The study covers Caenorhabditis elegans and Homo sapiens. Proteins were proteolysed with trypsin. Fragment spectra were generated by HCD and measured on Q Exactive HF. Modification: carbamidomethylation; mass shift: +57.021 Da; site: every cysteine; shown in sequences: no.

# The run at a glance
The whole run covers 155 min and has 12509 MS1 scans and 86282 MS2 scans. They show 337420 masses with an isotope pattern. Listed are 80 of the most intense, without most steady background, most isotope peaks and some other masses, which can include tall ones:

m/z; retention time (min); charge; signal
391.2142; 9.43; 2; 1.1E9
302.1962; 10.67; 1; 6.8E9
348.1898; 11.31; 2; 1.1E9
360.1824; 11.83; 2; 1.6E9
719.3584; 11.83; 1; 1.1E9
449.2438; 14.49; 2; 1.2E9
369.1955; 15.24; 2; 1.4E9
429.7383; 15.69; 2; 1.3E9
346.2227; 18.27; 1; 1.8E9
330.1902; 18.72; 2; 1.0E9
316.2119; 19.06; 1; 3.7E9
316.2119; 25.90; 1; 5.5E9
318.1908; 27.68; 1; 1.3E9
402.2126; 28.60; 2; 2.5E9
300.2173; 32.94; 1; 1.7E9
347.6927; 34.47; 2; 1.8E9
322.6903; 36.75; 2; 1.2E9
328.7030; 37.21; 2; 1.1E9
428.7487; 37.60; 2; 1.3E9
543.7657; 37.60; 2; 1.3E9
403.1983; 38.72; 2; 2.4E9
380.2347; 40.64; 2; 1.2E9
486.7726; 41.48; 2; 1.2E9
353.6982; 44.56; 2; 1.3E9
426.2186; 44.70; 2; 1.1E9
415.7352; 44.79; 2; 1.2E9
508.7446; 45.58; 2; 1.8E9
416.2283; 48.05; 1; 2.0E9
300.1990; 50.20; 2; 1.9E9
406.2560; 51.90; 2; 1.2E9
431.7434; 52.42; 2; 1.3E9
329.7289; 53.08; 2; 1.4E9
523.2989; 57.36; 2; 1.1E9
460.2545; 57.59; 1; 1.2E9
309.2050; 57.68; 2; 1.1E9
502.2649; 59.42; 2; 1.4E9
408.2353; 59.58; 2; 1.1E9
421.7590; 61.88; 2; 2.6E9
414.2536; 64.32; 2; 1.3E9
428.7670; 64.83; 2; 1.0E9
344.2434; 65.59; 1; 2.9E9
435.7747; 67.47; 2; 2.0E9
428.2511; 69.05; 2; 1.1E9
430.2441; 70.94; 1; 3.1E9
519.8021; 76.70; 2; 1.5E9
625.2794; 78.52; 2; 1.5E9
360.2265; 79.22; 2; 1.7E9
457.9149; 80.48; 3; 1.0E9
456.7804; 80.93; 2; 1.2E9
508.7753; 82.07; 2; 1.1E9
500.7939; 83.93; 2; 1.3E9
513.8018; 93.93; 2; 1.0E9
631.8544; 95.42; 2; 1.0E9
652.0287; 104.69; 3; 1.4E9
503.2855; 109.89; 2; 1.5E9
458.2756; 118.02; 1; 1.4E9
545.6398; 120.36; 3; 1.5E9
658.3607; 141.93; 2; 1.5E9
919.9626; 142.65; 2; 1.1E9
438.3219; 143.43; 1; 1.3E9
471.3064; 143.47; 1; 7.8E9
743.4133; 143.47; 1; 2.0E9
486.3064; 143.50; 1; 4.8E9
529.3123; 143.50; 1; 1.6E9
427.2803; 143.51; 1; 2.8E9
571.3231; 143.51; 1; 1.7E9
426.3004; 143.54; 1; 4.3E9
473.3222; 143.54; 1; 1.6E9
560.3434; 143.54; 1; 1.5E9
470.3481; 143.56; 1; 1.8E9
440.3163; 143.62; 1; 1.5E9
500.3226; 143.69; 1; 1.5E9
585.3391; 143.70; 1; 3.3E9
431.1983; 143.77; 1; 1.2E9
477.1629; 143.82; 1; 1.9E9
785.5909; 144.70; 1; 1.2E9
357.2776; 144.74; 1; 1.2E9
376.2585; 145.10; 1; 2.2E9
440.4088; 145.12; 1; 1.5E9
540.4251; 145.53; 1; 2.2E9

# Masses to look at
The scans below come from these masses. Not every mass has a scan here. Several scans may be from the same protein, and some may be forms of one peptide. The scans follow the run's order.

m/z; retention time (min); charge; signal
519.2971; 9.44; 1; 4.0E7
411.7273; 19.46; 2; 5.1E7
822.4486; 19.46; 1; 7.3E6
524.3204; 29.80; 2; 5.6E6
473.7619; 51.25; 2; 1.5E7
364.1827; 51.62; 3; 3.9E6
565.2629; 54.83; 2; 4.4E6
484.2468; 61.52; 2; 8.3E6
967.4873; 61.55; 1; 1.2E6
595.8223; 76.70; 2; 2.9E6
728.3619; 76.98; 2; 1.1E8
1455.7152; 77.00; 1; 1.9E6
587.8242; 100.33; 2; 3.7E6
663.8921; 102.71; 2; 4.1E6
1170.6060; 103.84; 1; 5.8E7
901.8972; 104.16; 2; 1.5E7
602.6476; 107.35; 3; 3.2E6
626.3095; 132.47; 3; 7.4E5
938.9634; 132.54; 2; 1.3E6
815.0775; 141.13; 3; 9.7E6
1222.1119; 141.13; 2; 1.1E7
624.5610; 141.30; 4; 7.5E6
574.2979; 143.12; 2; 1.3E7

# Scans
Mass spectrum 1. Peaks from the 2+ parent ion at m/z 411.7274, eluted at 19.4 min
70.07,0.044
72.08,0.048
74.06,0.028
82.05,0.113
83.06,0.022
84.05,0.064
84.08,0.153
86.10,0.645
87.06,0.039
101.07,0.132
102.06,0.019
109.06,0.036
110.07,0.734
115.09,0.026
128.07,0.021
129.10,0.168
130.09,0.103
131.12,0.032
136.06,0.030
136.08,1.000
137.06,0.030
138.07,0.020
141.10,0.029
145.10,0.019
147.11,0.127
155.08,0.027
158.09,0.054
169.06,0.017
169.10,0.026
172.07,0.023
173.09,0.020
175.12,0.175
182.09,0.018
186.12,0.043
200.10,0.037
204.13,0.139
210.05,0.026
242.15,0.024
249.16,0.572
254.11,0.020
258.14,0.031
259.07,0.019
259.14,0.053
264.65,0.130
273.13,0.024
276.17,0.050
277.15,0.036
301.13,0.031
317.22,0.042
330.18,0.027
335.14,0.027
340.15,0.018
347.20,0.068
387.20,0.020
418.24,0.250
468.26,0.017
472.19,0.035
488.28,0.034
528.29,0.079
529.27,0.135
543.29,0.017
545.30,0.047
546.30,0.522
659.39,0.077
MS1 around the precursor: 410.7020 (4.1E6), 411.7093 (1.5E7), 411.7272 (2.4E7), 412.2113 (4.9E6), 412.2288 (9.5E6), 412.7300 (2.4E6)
Candidate: YIQAATR
Match confidence: firm, 99%
Ion assignments: [(136.08, "imm Y"), (86.10, "imm L/I"), (249.16, "a2"), (546.30, "y5"), (418.24, "y4"), (175.12, "y1"), (529.27, "b5-H2O"), (101.07, "imm Q"), (264.65, "y5-H2O²⁺"), (528.29, "y5-H2O"), (659.39, "y6"), (347.20, "y3"), (84.05, "imm Q-NH3"), (158.09, "y1-NH3"), (259.14, "y2-NH3"), (276.17, "y2"), (200.10, "int(QA)"), (277.15, "b2"), (74.06, "imm T"), (155.08, "int(AT-H2O)"), (330.18, "y3-NH3"), (242.15, "int(IQ)"), (387.20, "b3-H2O"), (173.09, "int(AT)"), (145.10, "int(AT-CO)")]

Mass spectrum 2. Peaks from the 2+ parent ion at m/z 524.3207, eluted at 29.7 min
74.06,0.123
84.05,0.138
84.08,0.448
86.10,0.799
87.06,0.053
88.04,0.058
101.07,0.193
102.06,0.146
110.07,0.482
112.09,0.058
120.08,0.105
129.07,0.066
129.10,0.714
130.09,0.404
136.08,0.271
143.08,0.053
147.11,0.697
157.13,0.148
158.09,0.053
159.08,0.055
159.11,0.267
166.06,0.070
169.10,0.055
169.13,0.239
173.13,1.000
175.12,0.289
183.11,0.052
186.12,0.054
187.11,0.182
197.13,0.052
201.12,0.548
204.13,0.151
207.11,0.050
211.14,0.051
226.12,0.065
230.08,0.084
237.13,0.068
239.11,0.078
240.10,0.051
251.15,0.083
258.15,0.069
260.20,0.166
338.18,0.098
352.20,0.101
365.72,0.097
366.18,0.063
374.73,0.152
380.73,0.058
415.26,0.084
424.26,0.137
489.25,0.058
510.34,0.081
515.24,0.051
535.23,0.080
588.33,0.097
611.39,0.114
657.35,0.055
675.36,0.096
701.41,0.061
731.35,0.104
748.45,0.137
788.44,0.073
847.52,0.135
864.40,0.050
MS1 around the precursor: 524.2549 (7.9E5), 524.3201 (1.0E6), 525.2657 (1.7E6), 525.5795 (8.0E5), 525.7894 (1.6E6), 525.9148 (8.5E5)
Candidate: TVVHTHLLK
Match confidence: firm, 99%
Ion assignments: [(173.13, "a2"), (86.10, "imm L/I"), (129.10, "y1-H2O"), (147.11, "y1"), (201.12, "b2"), (110.07, "imm H"), (84.08, "imm K-NH3"), (130.09, "y1-NH3"), (260.20, "y2"), (374.73, "y6²⁺"), (424.26, "y7²⁺"), (748.45, "y6"), (847.52, "y7"), (74.06, "a1"), (611.39, "y5"), (352.20, "int(THL)"), (338.18, "b6²⁺"), (365.72, "y6-H2O²⁺"), (675.36, "b6"), (415.26, "y7-H2O²⁺"), (251.15, "int(HL)"), (510.34, "y4"), (239.11, "int(HT)"), (788.44, "b7"), (237.13, "int(VH)"), (489.25, "int(HTHL)"), (657.35, "b6-H2O"), (183.11, "b2-H2O")]

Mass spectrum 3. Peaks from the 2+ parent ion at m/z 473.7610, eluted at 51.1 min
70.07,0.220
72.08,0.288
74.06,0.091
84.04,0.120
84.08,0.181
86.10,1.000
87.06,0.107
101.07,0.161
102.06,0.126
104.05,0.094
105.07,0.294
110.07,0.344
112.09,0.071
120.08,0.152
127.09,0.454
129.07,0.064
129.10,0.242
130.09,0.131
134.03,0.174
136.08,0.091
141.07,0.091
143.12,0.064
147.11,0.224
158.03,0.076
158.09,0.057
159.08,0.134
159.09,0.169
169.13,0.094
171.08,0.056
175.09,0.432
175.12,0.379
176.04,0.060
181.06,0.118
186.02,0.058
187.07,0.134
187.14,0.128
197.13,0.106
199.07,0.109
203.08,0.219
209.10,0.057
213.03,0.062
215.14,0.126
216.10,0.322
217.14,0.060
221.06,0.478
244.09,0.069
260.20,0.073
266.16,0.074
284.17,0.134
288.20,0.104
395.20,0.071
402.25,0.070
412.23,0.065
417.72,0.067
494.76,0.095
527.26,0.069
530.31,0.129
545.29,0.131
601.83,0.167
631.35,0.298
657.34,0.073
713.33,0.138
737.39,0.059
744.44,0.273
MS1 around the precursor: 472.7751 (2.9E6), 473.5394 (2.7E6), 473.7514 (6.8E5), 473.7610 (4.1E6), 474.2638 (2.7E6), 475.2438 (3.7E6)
Candidate: AMLTQNIR
Match confidence: firm, 99%
Ion assignments: [(86.10, "imm L/I"), (175.09, "a2"), (175.12, "y1"), (631.35, "y5"), (744.44, "y6"), (203.08, "b2"), (101.07, "imm Q"), (530.31, "y4"), (84.04, "imm Q-NH3"), (87.06, "imm N"), (288.20, "y2"), (104.05, "imm M"), (74.06, "imm T"), (112.09, "imm R-NH3"), (402.25, "y3"), (158.09, "y1-NH3")]

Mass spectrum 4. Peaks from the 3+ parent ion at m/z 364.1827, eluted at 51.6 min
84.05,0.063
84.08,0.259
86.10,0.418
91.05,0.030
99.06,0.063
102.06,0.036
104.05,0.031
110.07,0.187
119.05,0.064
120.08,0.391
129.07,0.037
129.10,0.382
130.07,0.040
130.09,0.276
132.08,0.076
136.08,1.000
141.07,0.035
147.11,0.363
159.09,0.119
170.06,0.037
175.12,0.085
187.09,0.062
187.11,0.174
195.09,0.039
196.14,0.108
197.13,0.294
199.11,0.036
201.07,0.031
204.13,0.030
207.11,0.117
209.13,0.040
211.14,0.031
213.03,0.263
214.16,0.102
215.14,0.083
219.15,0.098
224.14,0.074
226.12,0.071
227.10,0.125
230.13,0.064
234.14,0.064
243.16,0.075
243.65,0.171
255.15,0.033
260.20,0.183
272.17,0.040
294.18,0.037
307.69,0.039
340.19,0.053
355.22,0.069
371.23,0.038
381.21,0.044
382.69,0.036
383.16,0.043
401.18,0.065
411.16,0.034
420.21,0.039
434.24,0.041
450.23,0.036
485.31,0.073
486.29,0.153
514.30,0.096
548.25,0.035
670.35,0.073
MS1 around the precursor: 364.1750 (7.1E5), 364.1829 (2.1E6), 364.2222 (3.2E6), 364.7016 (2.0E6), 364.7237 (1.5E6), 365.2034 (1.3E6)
Candidate: YAWGHDTLK
Match confidence: tentative, 45%
Ion assignments: [(136.08, "imm Y"), (86.10, "imm L/I"), (129.10, "y1-H2O"), (147.11, "y1"), (130.09, "y1-NH3"), (84.08, "imm K-NH3"), (110.07, "imm H"), (260.20, "y2"), (159.09, "imm W"), (207.11, "a2"), (670.35, "y6"), (230.13, "y4-NH3²⁺"), (420.21, "y7-NH3²⁺")]

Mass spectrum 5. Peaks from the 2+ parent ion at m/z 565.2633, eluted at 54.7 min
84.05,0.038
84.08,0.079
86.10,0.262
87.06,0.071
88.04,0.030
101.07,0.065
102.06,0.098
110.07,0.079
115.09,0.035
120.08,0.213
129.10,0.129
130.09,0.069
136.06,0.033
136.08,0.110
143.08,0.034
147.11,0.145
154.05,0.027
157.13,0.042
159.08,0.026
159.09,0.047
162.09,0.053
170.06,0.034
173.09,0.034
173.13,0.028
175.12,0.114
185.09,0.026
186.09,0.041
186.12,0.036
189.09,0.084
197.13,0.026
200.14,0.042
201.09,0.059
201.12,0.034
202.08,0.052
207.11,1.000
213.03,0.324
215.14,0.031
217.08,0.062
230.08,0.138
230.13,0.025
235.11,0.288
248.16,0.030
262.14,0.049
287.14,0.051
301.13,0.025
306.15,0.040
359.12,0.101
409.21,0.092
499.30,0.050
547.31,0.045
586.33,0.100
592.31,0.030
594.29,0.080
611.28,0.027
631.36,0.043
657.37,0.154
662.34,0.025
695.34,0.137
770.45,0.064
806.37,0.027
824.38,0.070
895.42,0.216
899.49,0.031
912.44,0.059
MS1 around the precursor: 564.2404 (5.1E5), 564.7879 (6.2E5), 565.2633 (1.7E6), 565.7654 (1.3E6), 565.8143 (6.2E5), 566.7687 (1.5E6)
Candidate: SFAETGQFDK
Match confidence: firm, 99%
Ion assignments: [(207.11, "a2"), (235.11, "b2"), (895.42, "y8"), (120.08, "imm F"), (147.11, "y1"), (695.34, "y6"), (129.10, "y1-H2O"), (102.06, "imm E"), (409.21, "y3"), (594.29, "y5"), (84.08, "imm K-NH3"), (824.38, "y7"), (130.09, "y1-NH3"), (101.07, "imm Q"), (201.09, "int(AE)"), (287.14, "int(TGQ)"), (262.14, "y2"), (186.09, "int(GQ)"), (306.15, "b3"), (84.05, "imm E-H2O"), (173.09, "int(AE-CO)"), (88.04, "imm D"), (806.37, "y7-H2O"), (159.08, "int(TG)")]

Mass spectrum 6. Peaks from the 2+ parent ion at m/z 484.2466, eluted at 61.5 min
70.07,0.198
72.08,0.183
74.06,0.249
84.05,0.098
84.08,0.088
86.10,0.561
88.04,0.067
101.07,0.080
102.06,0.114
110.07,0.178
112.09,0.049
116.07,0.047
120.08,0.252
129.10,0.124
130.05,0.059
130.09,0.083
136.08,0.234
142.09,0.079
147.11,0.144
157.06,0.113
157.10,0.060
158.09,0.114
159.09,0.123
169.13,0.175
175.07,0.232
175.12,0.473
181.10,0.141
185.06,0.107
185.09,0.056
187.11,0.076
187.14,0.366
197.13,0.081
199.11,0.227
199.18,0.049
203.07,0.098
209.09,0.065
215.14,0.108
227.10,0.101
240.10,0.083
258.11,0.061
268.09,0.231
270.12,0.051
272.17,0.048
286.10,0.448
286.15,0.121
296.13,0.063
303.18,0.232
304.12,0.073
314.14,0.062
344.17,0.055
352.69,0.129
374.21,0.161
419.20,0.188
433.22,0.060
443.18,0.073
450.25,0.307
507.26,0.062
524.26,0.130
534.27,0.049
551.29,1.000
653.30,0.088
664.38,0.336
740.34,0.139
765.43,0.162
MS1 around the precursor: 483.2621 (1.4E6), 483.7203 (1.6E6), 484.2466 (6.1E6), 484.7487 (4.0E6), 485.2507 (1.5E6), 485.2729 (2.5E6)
Candidate: DSTITFGAR
Match confidence: firm, 99%
Ion assignments: [(551.29, "y5"), (86.10, "imm L/I"), (175.12, "y1"), (286.10, "b3-H2O"), (187.14, "int(TI-CO)"), (664.38, "y6"), (450.25, "y4"), (120.08, "imm F"), (74.06, "imm T"), (175.07, "a2"), (303.18, "y3"), (765.43, "y7"), (374.21, "y7-H2O²⁺"), (286.15, "y3-NH3"), (158.09, "y1-NH3"), (215.14, "int(TI)"), (185.06, "b2-H2O"), (203.07, "b2"), (197.13, "int(TI-H2O)"), (304.12, "b3"), (88.04, "a1"), (433.22, "y4-NH3"), (534.27, "y5-NH3"), (112.09, "imm R-NH3")]

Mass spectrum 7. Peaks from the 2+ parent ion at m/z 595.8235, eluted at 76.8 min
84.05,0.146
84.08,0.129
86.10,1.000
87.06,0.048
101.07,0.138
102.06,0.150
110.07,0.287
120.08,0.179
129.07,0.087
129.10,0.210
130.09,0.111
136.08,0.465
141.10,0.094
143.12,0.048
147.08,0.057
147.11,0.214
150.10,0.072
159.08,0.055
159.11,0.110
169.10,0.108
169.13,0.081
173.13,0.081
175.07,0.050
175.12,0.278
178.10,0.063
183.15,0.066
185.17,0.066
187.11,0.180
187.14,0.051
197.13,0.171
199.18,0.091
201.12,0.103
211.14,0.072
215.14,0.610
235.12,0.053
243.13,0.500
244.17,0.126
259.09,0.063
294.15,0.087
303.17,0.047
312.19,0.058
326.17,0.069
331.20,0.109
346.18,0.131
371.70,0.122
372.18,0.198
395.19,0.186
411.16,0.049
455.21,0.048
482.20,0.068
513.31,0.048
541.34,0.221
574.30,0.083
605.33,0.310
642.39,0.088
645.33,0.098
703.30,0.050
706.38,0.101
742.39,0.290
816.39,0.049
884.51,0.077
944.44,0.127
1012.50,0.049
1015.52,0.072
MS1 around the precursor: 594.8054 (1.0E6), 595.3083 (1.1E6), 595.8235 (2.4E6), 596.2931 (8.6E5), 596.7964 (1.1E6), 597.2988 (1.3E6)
Candidate: LEELTPITM(ox)K
Match confidence: firm, 99%
Ion assignments: [(86.10, "imm L/I"), (215.14, "a2"), (243.13, "b2"), (605.33, "y5"), (541.34, "y5-CH4SO"), (147.11, "y1"), (129.10, "y1-H2O"), (372.18, "b3"), (395.19, "y3"), (102.06, "imm E"), (84.05, "imm E-H2O"), (84.08, "imm K-NH3"), (130.09, "y1-NH3"), (331.20, "y3-CH4SO"), (706.38, "y6"), (294.15, "y2"), (884.51, "y8-CH4SO"), (312.19, "int(LTP)"), (303.17, "y5²⁺")]

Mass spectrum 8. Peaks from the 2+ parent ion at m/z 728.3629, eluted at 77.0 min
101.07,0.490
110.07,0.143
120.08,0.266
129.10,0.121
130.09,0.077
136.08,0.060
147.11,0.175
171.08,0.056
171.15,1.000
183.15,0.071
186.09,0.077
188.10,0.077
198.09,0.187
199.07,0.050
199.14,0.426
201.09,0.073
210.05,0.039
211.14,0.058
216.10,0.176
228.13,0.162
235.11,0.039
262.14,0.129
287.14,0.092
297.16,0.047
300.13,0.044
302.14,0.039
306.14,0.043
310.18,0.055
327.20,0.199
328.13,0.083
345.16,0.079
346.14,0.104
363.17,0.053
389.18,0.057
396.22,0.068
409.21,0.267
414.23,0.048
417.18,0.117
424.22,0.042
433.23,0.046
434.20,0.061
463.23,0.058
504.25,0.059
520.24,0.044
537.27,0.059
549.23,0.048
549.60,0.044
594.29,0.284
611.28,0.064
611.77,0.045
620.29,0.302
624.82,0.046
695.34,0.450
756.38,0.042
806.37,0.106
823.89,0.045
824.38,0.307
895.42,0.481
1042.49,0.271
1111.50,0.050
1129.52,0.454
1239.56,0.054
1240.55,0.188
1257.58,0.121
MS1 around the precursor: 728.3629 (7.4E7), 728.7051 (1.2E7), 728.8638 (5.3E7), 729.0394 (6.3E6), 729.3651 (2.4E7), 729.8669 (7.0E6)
Compared with scan 5, this peptide measures about 326.20 Da heavier. Recurring here: scan 5's y1, y2, y3, y5, y6, y7 and y8.
Candidate: VVQSFAETGQFDK
Match confidence: firm, 99%
Ion assignments: [(171.15, "a2"), (101.07, "imm Q"), (895.42, "y8"), (1129.52, "y10"), (695.34, "y6"), (199.14, "b2"), (824.38, "y7"), (620.29, "y11-H2O²⁺"), (594.29, "y5"), (1042.49, "y9"), (409.21, "y3"), (120.08, "imm F"), (327.20, "b3"), (1240.55, "y11-NH3"), (198.09, "int(QS-H2O)"), (216.10, "int(QS)"), (147.11, "y1"), (228.13, "int(VQ)"), (262.14, "y2"), (1257.58, "y11"), (129.10, "y1-H2O"), (806.37, "y7-H2O"), (287.14, "int(TGQ)"), (345.16, "int(QSF-H2O)"), (130.09, "y1-NH3"), (188.10, "int(QS-CO)"), (186.09, "int(GQ)"), (201.09, "int(AE)"), (396.22, "b4-H2O"), (434.20, "int(QSFA)"), (537.27, "y4"), (310.18, "b3-NH3"), (1239.56, "y11-H2O"), (363.17, "int(QSF)"), (1111.50, "y10-H2O"), (414.23, "b4"), (520.24, "y4-NH3"), (306.14, "int(SFA)"), (302.14, "int(AET)"), (235.11, "int(SF)")]

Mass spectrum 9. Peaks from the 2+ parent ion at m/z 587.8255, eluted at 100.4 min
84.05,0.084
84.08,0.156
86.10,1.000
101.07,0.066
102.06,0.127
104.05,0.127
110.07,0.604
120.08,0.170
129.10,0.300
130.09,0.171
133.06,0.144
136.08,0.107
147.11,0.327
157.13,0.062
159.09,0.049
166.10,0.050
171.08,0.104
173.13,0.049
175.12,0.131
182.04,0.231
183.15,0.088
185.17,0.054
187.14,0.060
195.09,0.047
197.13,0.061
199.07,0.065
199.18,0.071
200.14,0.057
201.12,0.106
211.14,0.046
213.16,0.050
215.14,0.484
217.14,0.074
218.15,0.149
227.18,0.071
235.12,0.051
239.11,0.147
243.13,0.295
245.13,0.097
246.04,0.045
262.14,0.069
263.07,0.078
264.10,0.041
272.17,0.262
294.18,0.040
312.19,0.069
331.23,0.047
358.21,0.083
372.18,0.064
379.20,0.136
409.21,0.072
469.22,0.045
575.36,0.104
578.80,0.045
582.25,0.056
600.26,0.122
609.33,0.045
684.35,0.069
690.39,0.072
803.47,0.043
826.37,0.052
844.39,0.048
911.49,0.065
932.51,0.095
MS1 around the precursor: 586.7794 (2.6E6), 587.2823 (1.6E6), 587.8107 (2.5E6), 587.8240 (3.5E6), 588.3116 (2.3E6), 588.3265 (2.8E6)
Against scan 7, the neutral mass is about 16.00 Da lighter. The peaks in common include that scan's b2, b3 and y1. Moved by the same mass: that scan's y3 to 379.20, y6 to 690.39.
Candidate: LEELTPITMK
Match confidence: firm, 99%
Ion assignments: [(86.10, "imm L/I"), (215.14, "a2"), (147.11, "y1"), (129.10, "y1-H2O"), (243.13, "b2"), (130.09, "y1-NH3"), (84.08, "imm K-NH3"), (379.20, "y3"), (102.06, "imm E"), (104.05, "imm M"), (932.51, "y8"), (84.05, "imm E-H2O"), (690.39, "y6"), (312.19, "int(LTP)"), (372.18, "b3"), (803.47, "y7"), (294.18, "int(LTP-H2O)")]

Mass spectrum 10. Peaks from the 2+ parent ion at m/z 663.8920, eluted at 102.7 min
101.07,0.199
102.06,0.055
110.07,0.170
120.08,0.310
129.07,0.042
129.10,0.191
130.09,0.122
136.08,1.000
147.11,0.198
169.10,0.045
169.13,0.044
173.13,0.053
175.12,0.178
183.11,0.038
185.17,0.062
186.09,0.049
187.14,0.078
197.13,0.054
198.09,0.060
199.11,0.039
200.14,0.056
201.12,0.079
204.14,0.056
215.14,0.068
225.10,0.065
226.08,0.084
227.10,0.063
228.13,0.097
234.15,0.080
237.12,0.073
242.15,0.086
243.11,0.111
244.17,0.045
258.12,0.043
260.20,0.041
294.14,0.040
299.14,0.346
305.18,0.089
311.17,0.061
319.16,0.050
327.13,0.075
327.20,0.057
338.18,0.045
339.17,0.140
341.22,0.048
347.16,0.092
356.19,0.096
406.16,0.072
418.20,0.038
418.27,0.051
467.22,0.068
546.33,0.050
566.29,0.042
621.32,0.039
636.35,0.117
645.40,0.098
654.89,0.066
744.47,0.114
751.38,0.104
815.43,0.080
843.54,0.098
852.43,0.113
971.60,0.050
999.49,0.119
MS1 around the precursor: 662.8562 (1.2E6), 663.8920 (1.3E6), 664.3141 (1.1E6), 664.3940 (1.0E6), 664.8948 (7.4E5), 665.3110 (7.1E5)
Candidate: QNLQVVVQIASK
Match confidence: firm, 99%
Ion assignments: [(101.07, "a1"), (147.11, "y1"), (129.10, "y1-H2O"), (339.17, "b3-NH3"), (130.09, "y1-NH3"), (744.47, "y7"), (243.11, "b2"), (843.54, "y8"), (645.40, "y6"), (356.19, "b3"), (305.18, "y3"), (226.08, "b2-NH3"), (234.15, "y2"), (467.22, "b4-NH3"), (654.89, "p-H2O²⁺"), (225.10, "b2-H2O"), (327.20, "int(QVV)"), (418.27, "y4"), (971.60, "y9"), (546.33, "y5"), (341.22, "int(LQV)"), (338.18, "b3-H2O"), (566.29, "b5-NH3")]

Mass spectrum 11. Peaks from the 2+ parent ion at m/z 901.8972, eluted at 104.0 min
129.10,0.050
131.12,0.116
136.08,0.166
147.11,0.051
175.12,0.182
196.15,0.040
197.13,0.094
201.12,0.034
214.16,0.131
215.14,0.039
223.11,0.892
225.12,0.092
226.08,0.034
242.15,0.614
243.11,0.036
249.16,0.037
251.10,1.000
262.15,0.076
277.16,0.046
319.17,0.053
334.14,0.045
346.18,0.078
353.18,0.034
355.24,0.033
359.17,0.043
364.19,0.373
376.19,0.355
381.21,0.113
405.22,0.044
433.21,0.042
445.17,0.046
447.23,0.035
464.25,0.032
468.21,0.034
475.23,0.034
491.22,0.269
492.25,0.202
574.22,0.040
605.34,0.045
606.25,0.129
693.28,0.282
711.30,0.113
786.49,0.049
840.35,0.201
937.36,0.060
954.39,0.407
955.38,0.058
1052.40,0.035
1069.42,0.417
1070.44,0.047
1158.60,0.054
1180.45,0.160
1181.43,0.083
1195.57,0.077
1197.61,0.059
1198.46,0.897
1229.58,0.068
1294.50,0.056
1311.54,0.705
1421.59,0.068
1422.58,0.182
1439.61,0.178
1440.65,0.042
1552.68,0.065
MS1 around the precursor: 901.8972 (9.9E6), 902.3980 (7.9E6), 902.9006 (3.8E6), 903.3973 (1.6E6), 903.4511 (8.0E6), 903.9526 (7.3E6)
Candidate: SYLQIEDNFSDDNSR
Match confidence: firm, 99%
Ion assignments: [(251.10, "b2"), (1198.46, "y10"), (223.11, "a2"), (1311.54, "y11"), (242.15, "int(LQ)"), (1069.42, "y9"), (954.39, "y8"), (364.19, "b3"), (376.19, "y3"), (693.28, "y6"), (491.22, "y4"), (492.25, "b4"), (840.35, "y7"), (175.12, "y1"), (1422.58, "y12-NH3"), (1439.61, "y12"), (136.08, "imm Y"), (1180.45, "y10-H2O"), (214.16, "int(LQ-CO)"), (606.25, "y5"), (711.30, "y12-H2O²⁺"), (1181.43, "y10-NH3"), (346.18, "b3-H2O"), (262.15, "y2"), (1421.59, "y12-H2O"), (1552.68, "y13"), (937.36, "y8-NH3"), (277.16, "int(YL)"), (605.34, "b5"), (249.16, "int(YL-CO)"), (1052.40, "y9-NH3"), (355.24, "int(LQI)"), (464.25, "a4")]

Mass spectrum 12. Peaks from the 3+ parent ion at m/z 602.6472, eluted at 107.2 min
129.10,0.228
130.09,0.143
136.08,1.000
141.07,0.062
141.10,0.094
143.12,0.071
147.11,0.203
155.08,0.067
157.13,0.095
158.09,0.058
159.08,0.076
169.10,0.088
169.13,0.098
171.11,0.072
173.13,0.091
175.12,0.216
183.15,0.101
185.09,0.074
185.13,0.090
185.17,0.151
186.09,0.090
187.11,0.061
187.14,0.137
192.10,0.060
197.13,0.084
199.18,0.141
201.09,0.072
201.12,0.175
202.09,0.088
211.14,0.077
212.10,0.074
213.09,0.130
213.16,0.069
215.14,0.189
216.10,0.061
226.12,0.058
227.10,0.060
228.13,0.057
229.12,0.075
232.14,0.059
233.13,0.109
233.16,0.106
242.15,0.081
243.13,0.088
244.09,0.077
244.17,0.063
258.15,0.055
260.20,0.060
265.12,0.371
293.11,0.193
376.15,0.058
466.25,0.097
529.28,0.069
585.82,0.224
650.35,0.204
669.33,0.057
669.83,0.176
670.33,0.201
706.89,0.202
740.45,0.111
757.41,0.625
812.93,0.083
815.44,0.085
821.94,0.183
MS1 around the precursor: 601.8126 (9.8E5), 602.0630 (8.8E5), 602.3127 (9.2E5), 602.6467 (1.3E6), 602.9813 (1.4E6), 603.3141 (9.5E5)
Candidate: YETLELCRPVLAQ(deam)GR
Match confidence: good, 85%
Ion assignments: [(136.08, "imm Y"), (757.41, "y13²⁺"), (265.12, "a2"), (585.82, "y10²⁺"), (175.12, "y1"), (650.35, "y11²⁺"), (706.89, "y12²⁺"), (293.11, "b2"), (215.14, "int(TL)"), (821.94, "y14²⁺"), (185.17, "int(VL-CO)"), (187.14, "int(TL-CO)"), (169.13, "int(PV-CO)"), (157.13, "int(LA-CO)"), (185.13, "int(LA)"), (243.13, "int(LE)"), (197.13, "int(PV)"), (812.93, "y14-H2O²⁺"), (201.09, "int(AQ(deam))"), (529.28, "y9²⁺"), (213.16, "int(VL)"), (232.14, "y2"), (376.15, "b3-H2O"), (158.09, "y1-NH3")]

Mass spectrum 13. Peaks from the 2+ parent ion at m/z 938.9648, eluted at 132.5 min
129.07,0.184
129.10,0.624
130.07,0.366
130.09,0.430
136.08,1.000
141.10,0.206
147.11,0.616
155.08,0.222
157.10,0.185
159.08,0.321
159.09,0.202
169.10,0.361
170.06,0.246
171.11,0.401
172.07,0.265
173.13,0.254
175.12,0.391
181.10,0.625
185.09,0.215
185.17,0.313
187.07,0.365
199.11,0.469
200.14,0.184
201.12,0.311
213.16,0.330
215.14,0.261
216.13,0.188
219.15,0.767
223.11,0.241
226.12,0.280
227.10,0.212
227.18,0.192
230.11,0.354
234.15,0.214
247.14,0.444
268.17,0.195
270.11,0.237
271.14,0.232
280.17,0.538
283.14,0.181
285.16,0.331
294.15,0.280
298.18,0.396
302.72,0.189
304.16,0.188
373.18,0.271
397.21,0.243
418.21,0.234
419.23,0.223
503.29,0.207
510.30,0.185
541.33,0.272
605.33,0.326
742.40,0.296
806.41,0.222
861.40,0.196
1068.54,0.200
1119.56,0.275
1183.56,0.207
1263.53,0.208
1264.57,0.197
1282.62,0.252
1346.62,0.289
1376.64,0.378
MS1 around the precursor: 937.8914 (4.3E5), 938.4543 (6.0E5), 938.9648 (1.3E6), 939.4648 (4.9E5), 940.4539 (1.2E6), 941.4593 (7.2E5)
Candidate: FVGNLYDYVNSPTLM(ox)K
Match confidence: firm, 99%
Ion assignments: [(136.08, "imm Y"), (219.15, "a2"), (129.10, "y1-H2O"), (147.11, "y1"), (247.14, "b2"), (130.09, "y1-NH3"), (285.16, "int(GNL)"), (605.33, "y5"), (742.40, "y7-CH4SO"), (1346.62, "y11"), (294.15, "y2"), (1119.56, "y10-CH4SO"), (541.33, "y5-CH4SO"), (1282.62, "y11-CH4SO"), (418.21, "b4"), (271.14, "int(VGN)"), (806.41, "y7"), (1183.56, "y10"), (1068.54, "y9"), (304.16, "b3")]

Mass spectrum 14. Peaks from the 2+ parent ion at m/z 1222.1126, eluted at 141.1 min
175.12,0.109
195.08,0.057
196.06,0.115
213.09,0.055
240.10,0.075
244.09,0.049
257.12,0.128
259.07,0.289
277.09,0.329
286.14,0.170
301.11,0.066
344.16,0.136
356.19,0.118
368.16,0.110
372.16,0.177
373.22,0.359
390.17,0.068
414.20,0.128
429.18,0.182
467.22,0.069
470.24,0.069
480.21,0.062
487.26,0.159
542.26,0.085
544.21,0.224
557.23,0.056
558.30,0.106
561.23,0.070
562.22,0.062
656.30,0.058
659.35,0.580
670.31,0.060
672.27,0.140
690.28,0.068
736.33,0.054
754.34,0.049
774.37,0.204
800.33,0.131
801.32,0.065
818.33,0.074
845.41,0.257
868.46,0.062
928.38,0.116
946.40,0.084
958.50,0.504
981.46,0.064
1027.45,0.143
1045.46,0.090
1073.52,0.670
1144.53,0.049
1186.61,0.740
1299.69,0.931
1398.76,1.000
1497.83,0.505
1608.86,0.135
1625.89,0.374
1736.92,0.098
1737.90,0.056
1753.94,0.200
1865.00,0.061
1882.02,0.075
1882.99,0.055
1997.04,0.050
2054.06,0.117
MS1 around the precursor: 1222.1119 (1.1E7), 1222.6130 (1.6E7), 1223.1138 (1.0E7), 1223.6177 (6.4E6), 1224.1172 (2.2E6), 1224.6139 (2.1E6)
Candidate: EM(ox)IGDQQQVVIIDLADTANPTR
Match confidence: firm, 99%
Ion assignments: [(1398.76, "y13"), (1299.69, "y12"), (1186.61, "y11"), (1073.52, "y10"), (659.35, "y6"), (1497.83, "y14"), (958.50, "y9"), (1625.89, "y15"), (373.22, "y3"), (277.09, "b2"), (259.07, "b2-H2O"), (845.41, "y8"), (544.21, "b5-H2O"), (774.37, "y7"), (1753.94, "y16"), (429.18, "b4-H2O"), (372.16, "b3-H2O"), (286.14, "int(IGD)"), (487.26, "y4"), (1027.45, "b9-H2O"), (672.27, "b6-H2O"), (1608.86, "y15-NH3"), (800.33, "b7-H2O"), (257.12, "int(QQ)"), (414.20, "int(IGDQ)"), (356.19, "y3-NH3"), (2054.06, "y19"), (928.38, "b8-H2O"), (175.12, "y1"), (558.30, "y5"), (1736.92, "y16-NH3"), (1045.46, "b9"), (946.40, "b8"), (1882.02, "y17"), (818.33, "b7"), (470.24, "y4-NH3"), (390.17, "b3"), (690.28, "b6"), (301.11, "int(GDQ)"), (981.46, "b9-CH4SO"), (562.22, "b5"), (213.09, "b2-CH4SO"), (1997.04, "y18"), (244.09, "int(DQ)"), (754.34, "b7-CH4SO"), (1144.53, "b10")]

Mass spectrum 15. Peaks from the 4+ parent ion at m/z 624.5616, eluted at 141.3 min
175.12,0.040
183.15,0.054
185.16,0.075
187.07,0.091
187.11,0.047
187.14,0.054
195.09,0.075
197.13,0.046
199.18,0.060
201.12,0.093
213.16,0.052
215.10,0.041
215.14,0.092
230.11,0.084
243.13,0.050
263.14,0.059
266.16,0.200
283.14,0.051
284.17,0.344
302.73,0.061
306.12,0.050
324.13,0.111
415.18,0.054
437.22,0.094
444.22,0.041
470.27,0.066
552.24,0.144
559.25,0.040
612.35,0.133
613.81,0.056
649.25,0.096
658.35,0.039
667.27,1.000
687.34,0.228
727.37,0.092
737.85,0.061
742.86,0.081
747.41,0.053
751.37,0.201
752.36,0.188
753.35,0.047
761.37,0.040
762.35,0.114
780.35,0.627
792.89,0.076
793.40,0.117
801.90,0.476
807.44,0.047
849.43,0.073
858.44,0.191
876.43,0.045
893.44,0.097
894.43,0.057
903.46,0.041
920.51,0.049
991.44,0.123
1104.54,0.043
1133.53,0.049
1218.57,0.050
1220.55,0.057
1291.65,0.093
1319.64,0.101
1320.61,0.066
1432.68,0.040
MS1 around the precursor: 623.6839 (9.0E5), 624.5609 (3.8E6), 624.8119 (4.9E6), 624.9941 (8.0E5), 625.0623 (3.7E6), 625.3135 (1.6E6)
Candidate: HGELDDILTQFDREVDAASVHK
Match confidence: firm, 99%
Ion assignments: [(667.27, "b6"), (780.35, "b7"), (801.90, "y14²⁺"), (284.17, "y2"), (687.34, "y12²⁺"), (751.37, "y13²⁺"), (266.16, "y2-H2O"), (858.44, "y15²⁺"), (752.36, "a7"), (552.24, "b5"), (612.35, "y6"), (762.35, "b7-H2O"), (324.13, "b3"), (893.44, "b8"), (649.25, "b6-H2O"), (437.22, "b4"), (215.14, "int(LT)"), (727.37, "y7"), (187.07, "int(GE)"), (230.11, "int(TQ)"), (742.86, "y13-NH3²⁺"), (792.89, "y14-H2O²⁺"), (195.09, "b2"), (849.43, "y15-H2O²⁺"), (470.27, "y4"), (613.81, "y11²⁺"), (187.14, "int(LT-CO)"), (415.18, "int(GELD)"), (243.13, "y7³⁺"), (306.12, "b3-H2O"), (187.11, "int(SV)"), (197.13, "int(LT-H2O)"), (1104.54, "b10-H2O"), (215.10, "int(VD)")]

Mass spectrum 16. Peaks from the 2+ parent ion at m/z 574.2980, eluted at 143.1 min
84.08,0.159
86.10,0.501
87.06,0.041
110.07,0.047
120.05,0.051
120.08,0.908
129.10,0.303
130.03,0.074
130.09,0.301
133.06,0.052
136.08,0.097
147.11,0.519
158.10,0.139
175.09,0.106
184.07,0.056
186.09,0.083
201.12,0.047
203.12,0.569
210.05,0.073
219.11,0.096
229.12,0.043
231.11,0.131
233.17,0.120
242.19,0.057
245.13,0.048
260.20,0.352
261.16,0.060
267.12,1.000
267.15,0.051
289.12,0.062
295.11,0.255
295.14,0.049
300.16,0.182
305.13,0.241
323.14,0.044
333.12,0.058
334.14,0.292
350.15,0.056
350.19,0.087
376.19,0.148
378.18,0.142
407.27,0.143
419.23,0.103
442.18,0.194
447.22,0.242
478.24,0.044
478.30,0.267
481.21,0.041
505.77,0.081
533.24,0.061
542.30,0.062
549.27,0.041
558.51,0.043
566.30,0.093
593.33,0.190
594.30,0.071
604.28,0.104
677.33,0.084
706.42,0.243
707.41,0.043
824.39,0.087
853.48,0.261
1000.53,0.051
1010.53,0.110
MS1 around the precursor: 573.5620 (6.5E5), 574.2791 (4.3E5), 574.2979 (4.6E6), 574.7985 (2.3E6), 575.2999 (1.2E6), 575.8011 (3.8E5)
Candidate: M(ox)FFLDAFLK
Match confidence: firm, 99%
Ion assignments: [(267.12, "a2"), (120.08, "imm F"), (147.11, "y1"), (86.10, "imm L/I"), (260.20, "y2"), (129.10, "y1-H2O"), (130.09, "y1-NH3"), (334.14, "int(DAF)"), (478.30, "y4"), (853.48, "y7"), (295.11, "b2"), (706.42, "y6"), (447.22, "int(FLDA)"), (442.18, "b3"), (593.33, "y5"), (300.16, "int(LDA)"), (84.08, "imm K-NH3"), (376.19, "int(FLD)"), (407.27, "y3"), (378.18, "b3-CH4SO"), (231.11, "b2-CH4SO"), (233.17, "int(FL-CO)"), (219.11, "int(AF)"), (824.39, "b7-CH4SO"), (677.33, "b6-CH4SO"), (542.30, "p-CH4SO²⁺"), (261.16, "int(FL)"), (242.19, "y2-H2O"), (120.05, "a1"), (295.14, "int(FF)"), (201.12, "int(LD-CO)"), (229.12, "int(LD)")]

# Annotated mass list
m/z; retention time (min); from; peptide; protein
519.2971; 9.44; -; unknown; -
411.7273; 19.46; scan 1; YIQAATR; chc-1
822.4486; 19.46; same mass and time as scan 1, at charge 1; YIQAATR; chc-1
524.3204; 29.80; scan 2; TVVHTHLLK; chc-1
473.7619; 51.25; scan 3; AMLTQNIR; chc-1
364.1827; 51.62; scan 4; YAWGHDTLK (only a guess); mans-3, if the peptide is right
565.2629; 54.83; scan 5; SFAETGQFDK; chc-1
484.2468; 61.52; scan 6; DSTITFGAR; mans-3
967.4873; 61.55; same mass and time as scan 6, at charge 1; DSTITFGAR; mans-3
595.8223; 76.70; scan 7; LEELTPITM(ox)K; hxk-3
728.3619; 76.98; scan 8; VVQSFAETGQFDK; chc-1
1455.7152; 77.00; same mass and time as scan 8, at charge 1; VVQSFAETGQFDK; chc-1
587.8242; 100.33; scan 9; LEELTPITMK; hxk-3
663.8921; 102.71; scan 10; QNLQVVVQIASK; chc-1
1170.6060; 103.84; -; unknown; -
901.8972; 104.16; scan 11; SYLQIEDNFSDDNSR; inx-13
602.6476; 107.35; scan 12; YETLELCRPVLAQ(deam)GR; chc-1
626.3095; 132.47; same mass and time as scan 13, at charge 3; FVGNLYDYVNSPTLM(ox)K; cld-9
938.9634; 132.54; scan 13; FVGNLYDYVNSPTLM(ox)K; cld-9
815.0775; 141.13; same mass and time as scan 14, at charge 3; EM(ox)IGDQQQVVIIDLADTANPTR; chc-1
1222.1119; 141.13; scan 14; EM(ox)IGDQQQVVIIDLADTANPTR; chc-1
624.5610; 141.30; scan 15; HGELDDILTQFDREVDAASVHK; hxk-3
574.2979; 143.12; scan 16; M(ox)FFLDAFLK; inx-13

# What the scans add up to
- Scans 1, 2, 3, 5, 8, 10, 12 and 14: 8 peptides of Probable clathrin heavy chain 1 (chc-1, P34574). These scans cover residues 40-61, 428-442, 486-498, 641-649, 671-690 and 733-739 of its 1681 residues.
- Scans 7, 9 and 15: 2 peptides of Phosphotransferase (hxk-3, Q9N4A5). These scans cover residues 256-277 and 416-425 of its 451 residues.
- Scans 11 and 16: 2 peptides of Innexin (inx-13, O44887). These scans cover residues 1-9 and 308-322 of its 385 residues.